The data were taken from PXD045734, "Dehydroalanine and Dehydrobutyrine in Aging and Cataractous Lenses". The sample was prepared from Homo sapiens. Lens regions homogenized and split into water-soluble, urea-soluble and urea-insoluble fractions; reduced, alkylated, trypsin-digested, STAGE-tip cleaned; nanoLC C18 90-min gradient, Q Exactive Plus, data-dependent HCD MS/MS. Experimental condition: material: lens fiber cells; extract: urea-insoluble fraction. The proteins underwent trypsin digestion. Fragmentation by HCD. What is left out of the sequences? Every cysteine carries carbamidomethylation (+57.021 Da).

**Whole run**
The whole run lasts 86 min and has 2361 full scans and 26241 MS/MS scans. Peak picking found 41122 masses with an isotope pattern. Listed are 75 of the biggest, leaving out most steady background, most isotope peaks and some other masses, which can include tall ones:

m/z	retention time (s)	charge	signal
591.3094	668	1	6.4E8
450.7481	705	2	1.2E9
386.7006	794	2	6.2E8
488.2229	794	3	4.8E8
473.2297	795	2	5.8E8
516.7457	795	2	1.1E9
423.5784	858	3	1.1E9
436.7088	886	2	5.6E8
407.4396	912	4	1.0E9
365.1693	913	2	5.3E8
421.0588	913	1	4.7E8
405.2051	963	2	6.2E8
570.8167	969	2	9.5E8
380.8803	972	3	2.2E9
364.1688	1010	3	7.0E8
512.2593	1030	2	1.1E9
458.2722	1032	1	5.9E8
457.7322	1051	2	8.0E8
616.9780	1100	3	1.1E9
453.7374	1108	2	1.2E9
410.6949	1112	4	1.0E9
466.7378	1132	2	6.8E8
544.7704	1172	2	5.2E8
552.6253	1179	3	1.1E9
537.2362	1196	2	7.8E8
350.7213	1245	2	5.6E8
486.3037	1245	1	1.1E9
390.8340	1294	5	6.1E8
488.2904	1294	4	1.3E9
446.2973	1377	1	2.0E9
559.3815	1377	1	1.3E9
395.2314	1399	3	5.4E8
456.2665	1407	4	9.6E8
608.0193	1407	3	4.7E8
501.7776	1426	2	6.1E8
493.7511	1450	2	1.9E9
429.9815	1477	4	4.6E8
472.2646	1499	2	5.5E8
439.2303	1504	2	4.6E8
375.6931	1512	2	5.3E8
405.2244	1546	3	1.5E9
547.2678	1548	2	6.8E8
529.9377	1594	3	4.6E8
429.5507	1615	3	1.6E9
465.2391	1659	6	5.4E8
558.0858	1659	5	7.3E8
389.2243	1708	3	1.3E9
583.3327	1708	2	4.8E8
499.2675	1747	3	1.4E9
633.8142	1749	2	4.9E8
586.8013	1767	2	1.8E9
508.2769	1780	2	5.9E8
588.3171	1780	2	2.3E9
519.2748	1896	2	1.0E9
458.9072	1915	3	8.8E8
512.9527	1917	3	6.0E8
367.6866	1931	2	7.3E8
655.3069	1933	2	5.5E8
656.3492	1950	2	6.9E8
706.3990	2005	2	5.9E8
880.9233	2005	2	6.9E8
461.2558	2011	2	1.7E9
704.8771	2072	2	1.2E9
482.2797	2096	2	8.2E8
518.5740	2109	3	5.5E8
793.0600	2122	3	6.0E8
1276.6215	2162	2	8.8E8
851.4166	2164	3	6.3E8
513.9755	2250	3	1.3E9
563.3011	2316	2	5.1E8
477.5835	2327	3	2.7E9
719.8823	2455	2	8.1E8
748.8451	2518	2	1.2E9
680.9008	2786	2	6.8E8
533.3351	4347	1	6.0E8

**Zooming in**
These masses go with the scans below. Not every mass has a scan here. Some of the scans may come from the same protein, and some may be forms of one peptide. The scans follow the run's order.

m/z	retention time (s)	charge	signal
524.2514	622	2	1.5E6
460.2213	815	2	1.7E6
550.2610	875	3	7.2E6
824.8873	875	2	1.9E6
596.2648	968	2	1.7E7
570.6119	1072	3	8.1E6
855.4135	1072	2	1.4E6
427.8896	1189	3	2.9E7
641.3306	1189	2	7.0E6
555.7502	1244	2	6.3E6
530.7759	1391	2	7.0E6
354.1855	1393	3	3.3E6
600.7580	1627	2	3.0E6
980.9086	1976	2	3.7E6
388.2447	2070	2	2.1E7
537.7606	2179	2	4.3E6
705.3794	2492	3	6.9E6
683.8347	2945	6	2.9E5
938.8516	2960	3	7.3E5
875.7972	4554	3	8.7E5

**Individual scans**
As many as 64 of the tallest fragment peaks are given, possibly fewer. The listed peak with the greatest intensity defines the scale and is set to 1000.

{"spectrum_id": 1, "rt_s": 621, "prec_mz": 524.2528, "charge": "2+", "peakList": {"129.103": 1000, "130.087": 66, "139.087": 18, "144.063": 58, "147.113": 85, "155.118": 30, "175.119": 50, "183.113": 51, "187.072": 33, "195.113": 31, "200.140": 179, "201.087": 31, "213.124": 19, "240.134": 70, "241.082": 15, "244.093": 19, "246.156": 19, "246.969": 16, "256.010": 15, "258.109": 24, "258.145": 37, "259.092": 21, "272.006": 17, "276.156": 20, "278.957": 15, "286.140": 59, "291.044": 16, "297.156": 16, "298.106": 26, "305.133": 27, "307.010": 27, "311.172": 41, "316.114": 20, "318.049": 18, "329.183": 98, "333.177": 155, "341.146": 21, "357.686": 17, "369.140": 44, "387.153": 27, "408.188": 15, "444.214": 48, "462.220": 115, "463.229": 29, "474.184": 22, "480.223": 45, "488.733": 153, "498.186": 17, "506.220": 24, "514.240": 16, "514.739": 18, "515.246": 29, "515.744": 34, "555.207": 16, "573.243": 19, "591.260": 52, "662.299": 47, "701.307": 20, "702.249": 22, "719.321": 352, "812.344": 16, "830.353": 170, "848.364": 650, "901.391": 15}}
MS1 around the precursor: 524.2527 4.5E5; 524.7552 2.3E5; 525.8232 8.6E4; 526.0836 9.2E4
Candidate peptides:
  AKEGAEEGEK (99%)
Source protein: Periaxin (PRX, Q9BXM0)
Fragment ions: y1-H2O (129.103) | y1-NH3 (130.087) | y1 (147.113) | b2-NH3 (183.113) | EG internal (187.072) | b2 (200.140) | AE internal (201.087) | EE-H2O internal (241.082) | EGA internal (258.109) | y2-H2O (258.145) | EE internal (259.092) | y2 (276.156) | EEG-H2O internal (298.106) | b3-H2O (311.172) | EEG internal (316.114) | b3 (329.183) | y3 (333.177) | EGAE internal (387.153) | y4-H2O (444.214) | y4 (462.220) | y9-NH3++ (480.223) | y9++ (488.733) | precursor-H2O++ (515.246) | precursor-H2O++ M+1 (515.744) | y5 (591.260) | y6 (662.299) | y7-H2O (701.307) | y7 (719.321) | y8-H2O (830.353) | y8 (848.364) | b9 (901.391)

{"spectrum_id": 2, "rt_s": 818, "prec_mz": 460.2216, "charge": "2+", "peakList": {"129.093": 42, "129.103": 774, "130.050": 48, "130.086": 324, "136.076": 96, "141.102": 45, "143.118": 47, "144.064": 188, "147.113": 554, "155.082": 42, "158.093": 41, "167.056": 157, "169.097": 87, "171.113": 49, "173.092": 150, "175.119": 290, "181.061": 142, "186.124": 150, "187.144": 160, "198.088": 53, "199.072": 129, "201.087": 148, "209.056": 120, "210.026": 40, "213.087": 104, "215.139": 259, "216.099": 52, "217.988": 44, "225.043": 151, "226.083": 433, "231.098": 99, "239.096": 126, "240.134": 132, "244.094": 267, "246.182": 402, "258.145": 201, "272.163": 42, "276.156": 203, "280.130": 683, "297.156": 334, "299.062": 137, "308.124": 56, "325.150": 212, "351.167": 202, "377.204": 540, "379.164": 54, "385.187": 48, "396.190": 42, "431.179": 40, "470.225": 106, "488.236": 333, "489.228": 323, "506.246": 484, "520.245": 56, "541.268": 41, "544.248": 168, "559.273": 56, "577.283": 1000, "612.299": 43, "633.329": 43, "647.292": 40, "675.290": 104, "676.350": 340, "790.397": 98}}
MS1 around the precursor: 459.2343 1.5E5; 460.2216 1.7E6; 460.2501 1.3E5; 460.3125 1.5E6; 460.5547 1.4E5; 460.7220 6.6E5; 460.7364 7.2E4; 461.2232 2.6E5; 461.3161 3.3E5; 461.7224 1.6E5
Candidate peptides:
  ENVAETEK (99%)
Source protein: Protein MGARP (MGARP, Q8TDB4)
Fragment ions: y1-H2O (129.103) | y1-NH3 (130.086) | VA-CO internal (143.118) | y1 (147.113) | VA internal (171.113) | AE-CO internal (173.092) | AE internal (201.087) | ET-H2O internal (213.087) | a2 (216.099) | b2-H2O (226.083) | ET internal (231.098) | b2 (244.094) | y2-H2O (258.145) | y2 (276.156) | b3-H2O (325.150) | y3 (377.204) | b4-H2O (396.190) | AETE internal (431.179) | y4-H2O (488.236) | y4 (506.246) | y5-H2O (559.273) | y5 (577.283) | y6 (676.350) | y7 (790.397)

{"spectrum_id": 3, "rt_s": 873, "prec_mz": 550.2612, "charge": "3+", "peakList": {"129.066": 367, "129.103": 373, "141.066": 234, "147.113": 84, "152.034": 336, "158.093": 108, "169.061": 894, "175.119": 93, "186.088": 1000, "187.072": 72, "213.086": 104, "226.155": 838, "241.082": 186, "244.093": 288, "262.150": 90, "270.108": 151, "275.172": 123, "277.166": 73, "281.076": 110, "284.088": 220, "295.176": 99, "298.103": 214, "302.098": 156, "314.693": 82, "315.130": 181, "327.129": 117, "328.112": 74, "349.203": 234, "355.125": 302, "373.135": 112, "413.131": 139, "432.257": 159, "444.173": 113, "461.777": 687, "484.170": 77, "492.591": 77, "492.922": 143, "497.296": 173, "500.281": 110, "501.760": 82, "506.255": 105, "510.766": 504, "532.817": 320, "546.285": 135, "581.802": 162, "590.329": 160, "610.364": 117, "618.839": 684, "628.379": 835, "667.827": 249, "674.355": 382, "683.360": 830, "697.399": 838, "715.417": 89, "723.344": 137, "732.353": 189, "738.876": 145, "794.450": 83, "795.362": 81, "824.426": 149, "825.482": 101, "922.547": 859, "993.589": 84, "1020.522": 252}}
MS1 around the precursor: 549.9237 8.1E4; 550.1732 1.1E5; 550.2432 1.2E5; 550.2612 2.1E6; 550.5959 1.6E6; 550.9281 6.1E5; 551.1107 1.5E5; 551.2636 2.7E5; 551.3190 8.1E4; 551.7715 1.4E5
Candidate peptides:
  GQEGDAAPKS(ph)PVREK (99%)
Source protein: Periaxin (PRX, Q9BXM0)
Fragment ions: y1-H2O (129.103) | y1 (147.113) | a2 (158.093) | b2-NH3 (169.061) | b2 (186.088) | EG internal (187.072) | PK internal (226.155) | GDA internal (244.093) | EGD-H2O internal (284.088) | b3-NH3 (298.103) | EGD internal (302.098) | y5++ (314.693) | b3 (315.130) | y6-H3PO4++ (349.203) | b4-NH3 (355.125) | EGDA internal (373.135) | y3 (432.257) | y8-H3PO4++ (461.777) | y9-H3PO4++ (497.296) | y8-H2O++ (501.760) | y8++ (510.766) | y10-H3PO4++ (532.817) | y9++ (546.285) | y10++ (581.802) | y11-H3PO4++ (590.329) | y5-H2O (610.364) | y12-H3PO4++ (618.839) | y5 (628.379) | y12++ (667.827) | y13-H3PO4++ (683.360) | y6-H3PO4 (697.399) | y13-H2O++ (723.344) | y13++ (732.353) | y8-H3PO4 (922.547) | y9-H3PO4 (993.589) | y8 (1020.522)

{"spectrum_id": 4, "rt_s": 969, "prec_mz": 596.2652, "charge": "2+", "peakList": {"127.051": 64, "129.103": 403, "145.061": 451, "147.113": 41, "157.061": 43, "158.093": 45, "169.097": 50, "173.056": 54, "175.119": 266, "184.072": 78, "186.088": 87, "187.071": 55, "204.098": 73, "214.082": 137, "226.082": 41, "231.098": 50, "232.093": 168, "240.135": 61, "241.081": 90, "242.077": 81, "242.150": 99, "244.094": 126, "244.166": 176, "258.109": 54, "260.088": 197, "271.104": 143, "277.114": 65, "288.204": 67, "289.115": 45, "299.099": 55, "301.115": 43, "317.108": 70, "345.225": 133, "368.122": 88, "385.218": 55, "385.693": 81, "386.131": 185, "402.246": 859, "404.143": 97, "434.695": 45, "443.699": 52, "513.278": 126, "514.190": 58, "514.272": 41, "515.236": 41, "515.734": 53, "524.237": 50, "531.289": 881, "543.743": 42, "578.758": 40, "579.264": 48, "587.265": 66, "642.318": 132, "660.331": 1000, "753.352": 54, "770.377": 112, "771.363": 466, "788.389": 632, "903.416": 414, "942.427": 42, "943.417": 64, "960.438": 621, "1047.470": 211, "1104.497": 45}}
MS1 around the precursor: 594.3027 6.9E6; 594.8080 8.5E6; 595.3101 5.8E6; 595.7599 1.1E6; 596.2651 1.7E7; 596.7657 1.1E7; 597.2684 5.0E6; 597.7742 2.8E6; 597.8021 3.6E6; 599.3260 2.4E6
Candidate peptides:
  SGSGDQEEGGLR (99%)
Source protein: Periaxin (PRX, Q9BXM0)
Fragment ions: b2-H2O (127.051) | b2 (145.061) | y1-NH3 (158.093) | GD internal (173.056) | y1 (175.119) | EG internal (187.071) | a3 (204.098) | b3-H2O (214.082) | b3 (232.093) | SGD-H2O internal (242.077) | DQ internal (244.094) | QE internal (258.109) | SGD internal (260.088) | b4-H2O (271.104) | y2 (288.204) | b4 (289.115) | GDQ internal (301.115) | GSGD internal (317.108) | y3 (345.225) | y4-NH3 (385.218) | y7-H2O++ (385.693) | b5-H2O (386.131) | y4 (402.246) | b5 (404.143) | y8-NH3++ (443.699) | y5-H2O (513.278) | b6-H2O (514.190) | y10-H2O++ (515.236) | y10-H2O++ M+1 (515.734) | y10++ (524.237) | y5 (531.289) | y11-H2O++ (543.743) | precursor-H2O++ (587.265) | y6-H2O (642.318) | y6 (660.331) | y7-H2O (770.377) | y7-NH3 (771.363) | y7 (788.389) | y8 (903.416) | y9-H2O (942.427) | y9-NH3 (943.417) | y9 (960.438) | y10 (1047.470) | y11 (1104.497)

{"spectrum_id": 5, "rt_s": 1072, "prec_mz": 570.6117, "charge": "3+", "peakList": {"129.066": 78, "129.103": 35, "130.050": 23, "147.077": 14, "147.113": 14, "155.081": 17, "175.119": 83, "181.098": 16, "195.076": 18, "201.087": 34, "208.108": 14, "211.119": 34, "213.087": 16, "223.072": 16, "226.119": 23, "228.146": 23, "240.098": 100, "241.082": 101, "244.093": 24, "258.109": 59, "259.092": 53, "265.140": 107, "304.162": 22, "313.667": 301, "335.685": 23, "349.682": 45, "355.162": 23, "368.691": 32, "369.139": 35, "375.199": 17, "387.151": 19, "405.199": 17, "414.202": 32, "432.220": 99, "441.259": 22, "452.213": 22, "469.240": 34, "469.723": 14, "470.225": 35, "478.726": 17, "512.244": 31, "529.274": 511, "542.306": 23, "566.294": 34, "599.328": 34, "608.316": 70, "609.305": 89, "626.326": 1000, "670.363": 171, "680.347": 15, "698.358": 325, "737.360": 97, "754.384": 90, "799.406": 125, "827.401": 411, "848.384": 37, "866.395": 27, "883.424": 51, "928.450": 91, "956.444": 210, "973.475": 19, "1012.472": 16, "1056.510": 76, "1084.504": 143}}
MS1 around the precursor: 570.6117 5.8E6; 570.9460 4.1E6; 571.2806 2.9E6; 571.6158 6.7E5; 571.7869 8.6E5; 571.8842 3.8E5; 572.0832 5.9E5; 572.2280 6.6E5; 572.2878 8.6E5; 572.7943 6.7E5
Candidate peptides:
  ARVGGEGAEEQPPGAER (99%)
Source protein: Periaxin (PRX, Q9BXM0)
Fragment ions: GA internal (129.066) | PG internal (155.081) | y1 (175.119) | AE internal (201.087) | b2-NH3 (211.119) | QP internal (226.119) | b2 (228.146) | EQ-H2O internal (240.098) | EE-H2O internal (241.082) | GGE internal (244.093) | EQ internal (258.109) | EE internal (259.092) | y5++ (265.140) | y2 (304.162) | y6++ (313.667) | b8++ (349.682) | EQP internal (355.162) | y7-H2O++ (368.691) | EEQ-H2O internal (369.139) | y3 (375.199) | EEQ internal (387.151) | b9-H2O++ (405.199) | b9++ (414.202) | y4 (432.220) | b5 (441.259) | EQPP internal (452.213) | b10-H2O++ (469.723) | b10++ (478.726) | y5-NH3 (512.244) | y5 (529.274) | y6-H2O (608.316) | b7-H2O (609.305) | y6 (626.326) | a8 (670.363) | b8-H2O (680.347) | b8 (698.358) | y7-NH3 (737.360) | y7 (754.384) | a9 (799.406) | b9 (827.401) | y8-NH3 (866.395) | y8 (883.424) | a10 (928.450) | b10 (956.444) | y9 (1012.472) | a11 (1056.510) | b11 (1084.504)

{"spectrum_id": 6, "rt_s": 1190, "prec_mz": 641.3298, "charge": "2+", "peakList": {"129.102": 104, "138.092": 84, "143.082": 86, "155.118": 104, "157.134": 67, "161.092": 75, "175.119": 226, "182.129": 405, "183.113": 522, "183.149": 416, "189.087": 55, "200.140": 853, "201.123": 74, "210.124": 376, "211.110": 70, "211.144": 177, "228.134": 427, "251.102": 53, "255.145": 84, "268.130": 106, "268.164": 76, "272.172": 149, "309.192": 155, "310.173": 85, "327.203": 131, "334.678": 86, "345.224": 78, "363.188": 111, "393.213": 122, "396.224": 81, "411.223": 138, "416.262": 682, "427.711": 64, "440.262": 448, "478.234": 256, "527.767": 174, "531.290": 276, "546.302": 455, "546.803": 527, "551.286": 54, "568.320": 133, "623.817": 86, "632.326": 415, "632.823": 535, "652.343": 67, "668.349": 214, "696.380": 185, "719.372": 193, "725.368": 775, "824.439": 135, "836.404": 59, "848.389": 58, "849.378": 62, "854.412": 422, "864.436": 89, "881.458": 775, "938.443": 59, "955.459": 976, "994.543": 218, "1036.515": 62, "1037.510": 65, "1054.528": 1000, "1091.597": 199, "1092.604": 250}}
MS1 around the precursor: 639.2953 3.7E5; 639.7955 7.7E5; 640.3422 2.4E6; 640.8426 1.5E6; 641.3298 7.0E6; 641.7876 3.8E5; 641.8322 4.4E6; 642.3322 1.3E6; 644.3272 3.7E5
Candidate peptides:
  QVVTEGHDAGLR (99%)
Source protein: Periaxin (PRX, Q9BXM0)
Fragment ions: y1 (175.119) | VT-H2O internal (183.113) | a2 (200.140) | VT internal (201.123) | b2-H2O (210.124) | b2-NH3 (211.110) | b2 (228.134) | b3-H2O (309.192) | b3-NH3 (310.173) | b3 (327.203) | y6++ (334.678) | y3 (345.224) | y7++ (363.188) | b4-NH3 (411.223) | y4 (416.262) | y8++ (427.711) | y9++ (478.234) | y10++ (527.767) | y5 (531.290) | precursor-H2O++ (632.326) | precursor-NH3++ (632.823) | y6 (668.349) | y7 (725.368) | y8-H2O (836.404) | b8-H2O (848.389) | b8-NH3 (849.378) | y8 (854.412) | y9 (955.459) | y10-H2O (1036.515) | y10-NH3 (1037.510) | y10 (1054.528)

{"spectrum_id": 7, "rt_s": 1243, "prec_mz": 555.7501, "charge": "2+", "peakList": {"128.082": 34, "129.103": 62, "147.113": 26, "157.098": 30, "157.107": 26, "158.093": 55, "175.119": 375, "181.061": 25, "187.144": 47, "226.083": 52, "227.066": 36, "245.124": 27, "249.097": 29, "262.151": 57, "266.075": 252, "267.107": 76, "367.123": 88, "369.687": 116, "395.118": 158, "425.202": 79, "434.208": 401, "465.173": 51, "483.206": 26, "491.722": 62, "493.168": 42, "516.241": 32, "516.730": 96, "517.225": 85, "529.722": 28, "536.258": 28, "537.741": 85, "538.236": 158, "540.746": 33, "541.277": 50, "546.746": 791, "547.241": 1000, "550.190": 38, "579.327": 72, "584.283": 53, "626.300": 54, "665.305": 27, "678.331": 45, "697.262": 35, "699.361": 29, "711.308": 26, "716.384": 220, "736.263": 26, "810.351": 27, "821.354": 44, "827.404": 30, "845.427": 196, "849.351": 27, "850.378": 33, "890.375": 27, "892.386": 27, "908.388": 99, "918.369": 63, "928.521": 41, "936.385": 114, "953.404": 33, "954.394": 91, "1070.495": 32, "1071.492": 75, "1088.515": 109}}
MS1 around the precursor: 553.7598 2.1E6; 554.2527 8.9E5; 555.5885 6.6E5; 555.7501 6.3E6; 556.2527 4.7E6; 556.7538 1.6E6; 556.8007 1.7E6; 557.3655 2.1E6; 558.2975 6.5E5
Candidate peptides: no reliable match

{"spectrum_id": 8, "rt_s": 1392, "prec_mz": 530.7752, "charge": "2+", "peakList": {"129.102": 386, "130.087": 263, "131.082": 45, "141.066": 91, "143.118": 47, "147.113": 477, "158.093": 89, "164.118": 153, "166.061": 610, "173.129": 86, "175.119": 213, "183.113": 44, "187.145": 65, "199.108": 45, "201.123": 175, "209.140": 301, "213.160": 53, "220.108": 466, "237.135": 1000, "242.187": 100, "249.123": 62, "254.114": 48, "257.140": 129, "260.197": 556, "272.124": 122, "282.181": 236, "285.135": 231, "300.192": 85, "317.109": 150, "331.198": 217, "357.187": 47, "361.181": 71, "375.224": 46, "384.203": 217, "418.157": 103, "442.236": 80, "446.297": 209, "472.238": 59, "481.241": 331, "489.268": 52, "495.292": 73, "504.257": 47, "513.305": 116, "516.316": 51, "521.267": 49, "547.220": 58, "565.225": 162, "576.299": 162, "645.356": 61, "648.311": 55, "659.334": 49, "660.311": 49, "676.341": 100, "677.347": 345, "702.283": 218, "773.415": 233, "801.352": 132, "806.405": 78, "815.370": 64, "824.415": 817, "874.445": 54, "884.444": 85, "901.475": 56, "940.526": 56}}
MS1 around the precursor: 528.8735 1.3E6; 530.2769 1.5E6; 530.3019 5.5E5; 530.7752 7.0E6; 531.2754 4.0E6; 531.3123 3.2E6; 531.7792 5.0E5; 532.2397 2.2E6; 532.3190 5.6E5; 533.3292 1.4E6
Candidate peptides:
  VHFTSNDLK (99%)
Source protein: Coxsackievirus and adenovirus receptor (CXADR, P78310)
Fragment ions: y1-H2O (129.102) | y1-NH3 (130.087) | y1 (147.113) | a2 (209.140) | b2 (237.135) | y2-H2O (242.187) | FT internal (249.123) | HF-CO internal (257.140) | y2 (260.197) | HF internal (285.135) | SND internal (317.109) | y3 (375.224) | b3 (384.203) | TSND internal (418.157) | y4-NH3 (472.238) | y8++ (481.241) | y4 (489.268) | y5 (576.299) | y6-H2O (659.334) | y6 (677.347) | b7 (801.352) | y7-H2O (806.405) | y7 (824.415)

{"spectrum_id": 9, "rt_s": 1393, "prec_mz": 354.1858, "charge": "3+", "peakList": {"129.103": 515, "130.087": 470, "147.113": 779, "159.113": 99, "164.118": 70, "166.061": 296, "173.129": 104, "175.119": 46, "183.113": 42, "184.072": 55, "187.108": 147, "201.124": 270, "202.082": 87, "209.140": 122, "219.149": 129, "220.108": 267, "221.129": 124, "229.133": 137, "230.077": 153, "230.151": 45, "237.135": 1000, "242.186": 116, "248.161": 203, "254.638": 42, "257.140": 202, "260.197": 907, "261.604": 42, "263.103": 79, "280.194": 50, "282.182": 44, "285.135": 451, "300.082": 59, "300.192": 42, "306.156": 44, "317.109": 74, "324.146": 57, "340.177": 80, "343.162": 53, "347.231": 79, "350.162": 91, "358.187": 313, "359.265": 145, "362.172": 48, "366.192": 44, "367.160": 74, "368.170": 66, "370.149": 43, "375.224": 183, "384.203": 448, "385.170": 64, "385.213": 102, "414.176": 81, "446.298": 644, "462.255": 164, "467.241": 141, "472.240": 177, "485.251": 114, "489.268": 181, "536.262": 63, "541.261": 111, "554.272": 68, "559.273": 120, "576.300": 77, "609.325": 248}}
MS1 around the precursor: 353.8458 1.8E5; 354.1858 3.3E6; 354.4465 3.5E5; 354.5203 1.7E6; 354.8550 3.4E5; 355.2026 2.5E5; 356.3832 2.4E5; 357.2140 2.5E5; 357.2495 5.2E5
The same neutral mass as scan 8, at another charge and at about the same time. Recurring here: that scan's b2, b3, y1, y2, y3, y4 and y5.
Candidate peptides:
  VHFTSNDLK (99%)
Source protein: Coxsackievirus and adenovirus receptor (CXADR, P78310)
Fragment ions: y1-H2O (129.103) | y1-NH3 (130.087) | y1 (147.113) | SN-H2O internal (184.072) | SN internal (202.082) | a2 (209.140) | ND internal (230.077) | b2 (237.135) | y2-H2O (242.186) | HF-CO internal (257.140) | y2 (260.197) | HF internal (285.135) | SND internal (317.109) | NDL internal (343.162) | b3-H2O (366.192) | y3 (375.224) | b3 (384.203) | b4-H2O (467.241) | y4-NH3 (472.240) | b4 (485.251) | y4 (489.268) | b5-H2O (554.272) | y5-NH3 (559.273) | y5 (576.300)

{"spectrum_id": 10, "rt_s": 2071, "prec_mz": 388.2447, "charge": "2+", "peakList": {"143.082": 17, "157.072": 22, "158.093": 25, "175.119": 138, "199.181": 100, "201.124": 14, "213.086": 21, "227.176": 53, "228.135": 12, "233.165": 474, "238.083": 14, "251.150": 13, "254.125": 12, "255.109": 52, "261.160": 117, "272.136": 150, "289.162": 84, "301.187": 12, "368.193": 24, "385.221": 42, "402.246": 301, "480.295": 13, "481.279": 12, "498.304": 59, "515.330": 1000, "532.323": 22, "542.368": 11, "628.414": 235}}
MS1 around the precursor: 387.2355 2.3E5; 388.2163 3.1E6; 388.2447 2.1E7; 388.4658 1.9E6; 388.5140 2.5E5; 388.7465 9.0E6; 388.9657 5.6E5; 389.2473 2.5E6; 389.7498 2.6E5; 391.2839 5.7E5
Candidate peptides:
  IFLGLGR (55%)
Fragment ions: y1-NH3 (158.093) | y1 (175.119) | GLG internal (228.135) | a2 (233.165) | b2 (261.160) | y4-NH3 (385.221) | y4 (402.246) | y5-NH3 (498.304) | y5 (515.330)

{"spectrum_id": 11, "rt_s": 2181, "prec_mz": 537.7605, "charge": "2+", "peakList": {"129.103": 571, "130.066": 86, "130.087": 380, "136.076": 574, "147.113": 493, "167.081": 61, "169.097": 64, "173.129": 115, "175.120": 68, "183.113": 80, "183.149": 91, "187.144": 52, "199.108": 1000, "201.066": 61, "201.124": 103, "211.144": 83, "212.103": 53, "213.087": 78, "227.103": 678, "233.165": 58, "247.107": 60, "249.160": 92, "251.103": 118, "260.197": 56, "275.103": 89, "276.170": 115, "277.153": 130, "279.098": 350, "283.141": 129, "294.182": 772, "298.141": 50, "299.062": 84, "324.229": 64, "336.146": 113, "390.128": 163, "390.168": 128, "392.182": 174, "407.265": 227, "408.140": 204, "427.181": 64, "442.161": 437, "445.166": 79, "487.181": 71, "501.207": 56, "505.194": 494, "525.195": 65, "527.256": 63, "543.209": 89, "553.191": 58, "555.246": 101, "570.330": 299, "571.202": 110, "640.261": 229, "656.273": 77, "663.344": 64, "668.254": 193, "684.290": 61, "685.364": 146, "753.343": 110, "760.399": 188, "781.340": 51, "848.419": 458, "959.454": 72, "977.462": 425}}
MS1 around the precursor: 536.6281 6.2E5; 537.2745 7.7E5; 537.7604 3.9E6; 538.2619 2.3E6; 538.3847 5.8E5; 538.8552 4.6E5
Candidate peptides:
  PEYDYLFK (99%)
Source protein: Ras-related protein Rab-1A (RAB1A, P62820) (or a close relative)
Fragment ions: y1-H2O (129.103) | y1-NH3 (130.087) | imm(Y) (136.076) | y1 (147.113) | a2 (199.108) | b2 (227.103) | YD-CO internal (251.103) | y2-H2O (276.170) | y2-NH3 (277.153) | YD internal (279.098) | y2 (294.182) | EYD-H2O internal (390.128) | b3 (390.168) | DYL internal (392.182) | y3 (407.265) | EYD internal (408.140) | YDY internal (442.161) | b4-H2O (487.181) | b4 (505.194) | YDYL internal (555.246) | y4 (570.330) | EYDY internal (571.202) | a5 (640.261) | b5 (668.254) | a6 (753.343) | b6 (781.340) | y6 (848.419) | y7-H2O (959.454) | y7 (977.462)

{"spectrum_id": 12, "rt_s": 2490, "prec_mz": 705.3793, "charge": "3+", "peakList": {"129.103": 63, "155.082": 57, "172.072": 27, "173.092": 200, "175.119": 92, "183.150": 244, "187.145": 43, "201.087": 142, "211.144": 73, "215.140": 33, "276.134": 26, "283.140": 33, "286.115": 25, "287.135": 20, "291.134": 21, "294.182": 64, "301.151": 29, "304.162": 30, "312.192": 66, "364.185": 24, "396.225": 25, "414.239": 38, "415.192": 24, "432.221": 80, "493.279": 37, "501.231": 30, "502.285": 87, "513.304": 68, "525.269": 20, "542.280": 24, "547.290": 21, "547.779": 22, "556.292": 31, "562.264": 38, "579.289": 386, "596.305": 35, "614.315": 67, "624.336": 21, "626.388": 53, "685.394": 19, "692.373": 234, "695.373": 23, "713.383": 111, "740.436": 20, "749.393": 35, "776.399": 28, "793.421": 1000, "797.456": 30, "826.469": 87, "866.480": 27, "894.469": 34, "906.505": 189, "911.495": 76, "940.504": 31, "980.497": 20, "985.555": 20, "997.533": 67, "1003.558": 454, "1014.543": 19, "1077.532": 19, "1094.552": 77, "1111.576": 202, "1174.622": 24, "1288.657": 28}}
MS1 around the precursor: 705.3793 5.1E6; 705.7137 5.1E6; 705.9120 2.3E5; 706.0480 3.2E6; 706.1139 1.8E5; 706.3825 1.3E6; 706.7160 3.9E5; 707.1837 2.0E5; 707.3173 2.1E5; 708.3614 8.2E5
Candidate peptides:
  AEN(deam)GKLVINGNPITIFQER (95%)
Source protein: Glyceraldehyde-3-phosphate dehydrogenase (GAPDH, P04406)
Fragment ions: NG internal (172.072) | a2 (173.092) | y1 (175.119) | PI-CO internal (183.150) | IT-CO internal (187.145) | b2 (201.087) | PI internal (211.144) | IT internal (215.140) | FQ internal (276.134) | NGN internal (286.115) | y2-NH3 (287.135) | PIT-H2O internal (294.182) | N(deam)GK internal (301.151) | y2 (304.162) | PIT internal (312.192) | N(deam)GKL internal (414.239) | y3-NH3 (415.192) | y3 (432.221) | y8-H2O++ (493.279) | b5 (501.231) | y8++ (502.285) | b11-H2O++ (547.290) | b11-NH3++ (547.779) | b11++ (556.292) | y4-NH3 (562.264) | y4 (579.289) | b6-H2O (596.305) | b6 (614.315) | a7 (685.394) | y5 (692.373) | b7-H2O (695.373) | b7 (713.383) | y6-NH3 (776.399) | y6 (793.421) | b8 (826.469) | y7 (906.505) | b9 (940.504) | b10-NH3 (980.497) | y8-H2O (985.555) | b10 (997.533) | y8 (1003.558) | b11-NH3 (1094.552) | b11 (1111.576) | y10 (1174.622) | y11 (1288.657)

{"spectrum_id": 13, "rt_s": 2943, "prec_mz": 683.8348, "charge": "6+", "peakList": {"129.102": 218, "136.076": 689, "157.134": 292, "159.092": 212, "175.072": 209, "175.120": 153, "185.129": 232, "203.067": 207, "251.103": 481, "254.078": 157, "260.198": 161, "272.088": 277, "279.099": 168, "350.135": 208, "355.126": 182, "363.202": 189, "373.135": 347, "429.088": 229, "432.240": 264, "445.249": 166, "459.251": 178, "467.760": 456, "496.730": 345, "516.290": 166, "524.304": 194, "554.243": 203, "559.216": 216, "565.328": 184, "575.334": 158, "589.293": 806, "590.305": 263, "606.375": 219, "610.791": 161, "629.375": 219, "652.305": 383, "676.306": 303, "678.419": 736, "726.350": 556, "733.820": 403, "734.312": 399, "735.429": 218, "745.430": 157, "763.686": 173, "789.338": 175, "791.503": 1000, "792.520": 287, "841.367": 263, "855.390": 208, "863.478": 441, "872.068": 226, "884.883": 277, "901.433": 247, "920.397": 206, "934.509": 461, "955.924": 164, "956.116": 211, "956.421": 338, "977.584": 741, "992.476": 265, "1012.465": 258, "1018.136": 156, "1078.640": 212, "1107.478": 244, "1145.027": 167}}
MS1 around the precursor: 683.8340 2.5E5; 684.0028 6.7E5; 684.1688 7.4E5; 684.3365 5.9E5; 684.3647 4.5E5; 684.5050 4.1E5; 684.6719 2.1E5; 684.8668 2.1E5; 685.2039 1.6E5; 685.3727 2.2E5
Candidate peptides:
  KHQVLEQALADYAQTIHQLAASSQDMIDHEHPESTR (99%)
Source protein: Spectrin beta chain, non-erythrocytic 2 (SPTBN2, O15020)
Fragment ions: imm(Y) (136.076) | AL-CO internal (157.134) | SS internal (175.072) | y1 (175.120) | AL internal (185.129) | DY-CO internal (251.103) | DY internal (279.099) | ADY internal (350.135) | y3 (363.202) | b7++ (432.240) | b8-NH3++ (459.251) | b8++ (467.760) | y8++ (496.730) | b9++ (524.304) | y9++ (554.243) | y5 (589.293) | b5 (606.375) | y10++ (610.791) | y11++ (676.306) | y6 (726.350) | y12++ (733.820) | b6 (735.429) | y20+++ (763.686) | y13-NH3++ (789.338) | y14++ (841.367) | y7 (855.390) | b7 (863.478) | y15++ (884.883) | y24+++ (901.433) | y16++ (920.397) | b8 (934.509) | y17++ (955.924) | y17++ M+1 (956.421) | y18++ (1012.465) | y9 (1107.478) | y20++ (1145.027)

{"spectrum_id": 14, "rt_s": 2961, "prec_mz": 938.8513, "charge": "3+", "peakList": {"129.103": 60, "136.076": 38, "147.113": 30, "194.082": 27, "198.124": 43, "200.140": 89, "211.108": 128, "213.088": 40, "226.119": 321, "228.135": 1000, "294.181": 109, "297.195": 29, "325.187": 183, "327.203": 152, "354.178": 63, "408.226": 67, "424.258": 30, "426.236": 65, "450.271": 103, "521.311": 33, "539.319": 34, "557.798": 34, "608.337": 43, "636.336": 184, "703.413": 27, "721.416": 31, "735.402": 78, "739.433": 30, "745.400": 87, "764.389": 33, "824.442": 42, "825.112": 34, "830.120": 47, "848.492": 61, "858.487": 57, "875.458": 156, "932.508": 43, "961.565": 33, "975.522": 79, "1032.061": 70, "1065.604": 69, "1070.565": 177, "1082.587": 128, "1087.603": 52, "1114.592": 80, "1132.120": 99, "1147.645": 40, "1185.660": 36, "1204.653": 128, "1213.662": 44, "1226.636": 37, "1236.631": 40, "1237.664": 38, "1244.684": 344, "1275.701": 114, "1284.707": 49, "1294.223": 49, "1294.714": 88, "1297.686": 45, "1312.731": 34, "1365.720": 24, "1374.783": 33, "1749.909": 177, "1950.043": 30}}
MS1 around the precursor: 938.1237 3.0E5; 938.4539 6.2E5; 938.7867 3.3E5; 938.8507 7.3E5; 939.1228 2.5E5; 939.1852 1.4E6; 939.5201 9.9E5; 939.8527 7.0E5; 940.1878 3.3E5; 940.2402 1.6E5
Candidate peptides: not identified

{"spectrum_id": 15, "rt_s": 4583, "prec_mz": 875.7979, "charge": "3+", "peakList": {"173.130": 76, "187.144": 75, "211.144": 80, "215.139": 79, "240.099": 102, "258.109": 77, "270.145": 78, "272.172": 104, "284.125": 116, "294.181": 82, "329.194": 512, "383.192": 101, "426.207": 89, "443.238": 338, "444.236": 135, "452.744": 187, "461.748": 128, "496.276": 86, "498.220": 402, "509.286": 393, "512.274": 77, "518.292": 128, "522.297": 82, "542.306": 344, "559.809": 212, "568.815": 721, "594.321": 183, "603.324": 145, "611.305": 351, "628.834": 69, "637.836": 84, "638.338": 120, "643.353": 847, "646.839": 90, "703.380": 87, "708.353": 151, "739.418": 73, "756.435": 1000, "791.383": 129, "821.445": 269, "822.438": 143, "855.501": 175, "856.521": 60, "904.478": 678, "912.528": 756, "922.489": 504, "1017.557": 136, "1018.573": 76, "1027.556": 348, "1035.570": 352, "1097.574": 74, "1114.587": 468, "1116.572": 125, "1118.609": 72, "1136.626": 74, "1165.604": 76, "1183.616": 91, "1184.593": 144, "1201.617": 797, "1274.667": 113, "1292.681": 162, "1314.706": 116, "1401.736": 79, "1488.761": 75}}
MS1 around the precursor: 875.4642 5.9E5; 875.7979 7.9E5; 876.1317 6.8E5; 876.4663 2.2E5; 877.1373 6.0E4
Candidate peptides: no peptide assigned
Part of the spectrum fits: IPADVDPLTITSSLSSDGVLTVNGPR (3+), giving b2 (211.144) | y2 (272.172) | y3 (329.194) | y4 (443.238) | b5 (496.276) | y5 (542.306) | b6 (611.305) | y6 (643.353) | b7 (708.353) | y7 (756.435) | b8 (821.445) | y8 (855.501) | y9 (912.528) | b9 (922.489) | y10 (1027.556) | b10 (1035.570) | y11 (1114.587) | b11 (1136.626) | y12 (1201.617) | y13 (1314.706) | y14 (1401.736) | y15 (1488.761)

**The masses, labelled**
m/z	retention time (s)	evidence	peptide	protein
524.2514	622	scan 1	AKEGAEEGEK	PRX
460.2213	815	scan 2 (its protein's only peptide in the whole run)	ENVAETEK	MGARP (rests on one peptide)
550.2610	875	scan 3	GQEGDAAPKS(ph)PVREK	PRX
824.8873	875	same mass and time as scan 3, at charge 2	GQEGDAAPKS(ph)PVREK	PRX
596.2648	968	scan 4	SGSGDQEEGGLR	PRX
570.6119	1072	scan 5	ARVGGEGAEEQPPGAER	PRX
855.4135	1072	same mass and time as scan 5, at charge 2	ARVGGEGAEEQPPGAER	PRX
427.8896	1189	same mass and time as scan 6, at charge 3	QVVTEGHDAGLR	PRX
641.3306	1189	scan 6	QVVTEGHDAGLR	PRX
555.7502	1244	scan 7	unassigned	-
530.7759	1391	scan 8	VHFTSNDLK	CXADR
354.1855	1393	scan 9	VHFTSNDLK	CXADR
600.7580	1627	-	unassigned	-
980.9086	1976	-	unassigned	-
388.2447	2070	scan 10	IFLGLGR (uncertain)	-
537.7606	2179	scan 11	PEYDYLFK	RAB1A (or a close relative)
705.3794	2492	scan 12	AEN(deam)GKLVINGNPITIFQER	GAPDH
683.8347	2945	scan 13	KHQVLEQALADYAQTIHQLAASSQDMIDHEHPESTR	SPTBN2
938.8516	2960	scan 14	unassigned	-
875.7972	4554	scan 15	unassigned	-

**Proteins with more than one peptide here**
- Scans 1, 3, 4, 5 and 6: 5 peptides of Periaxin (PRX, Q9BXM0). These scans cover residues 1133-1144, 1254-1270, 1316-1325, 1392-1406 and 1423-1434 of its 1461 residues.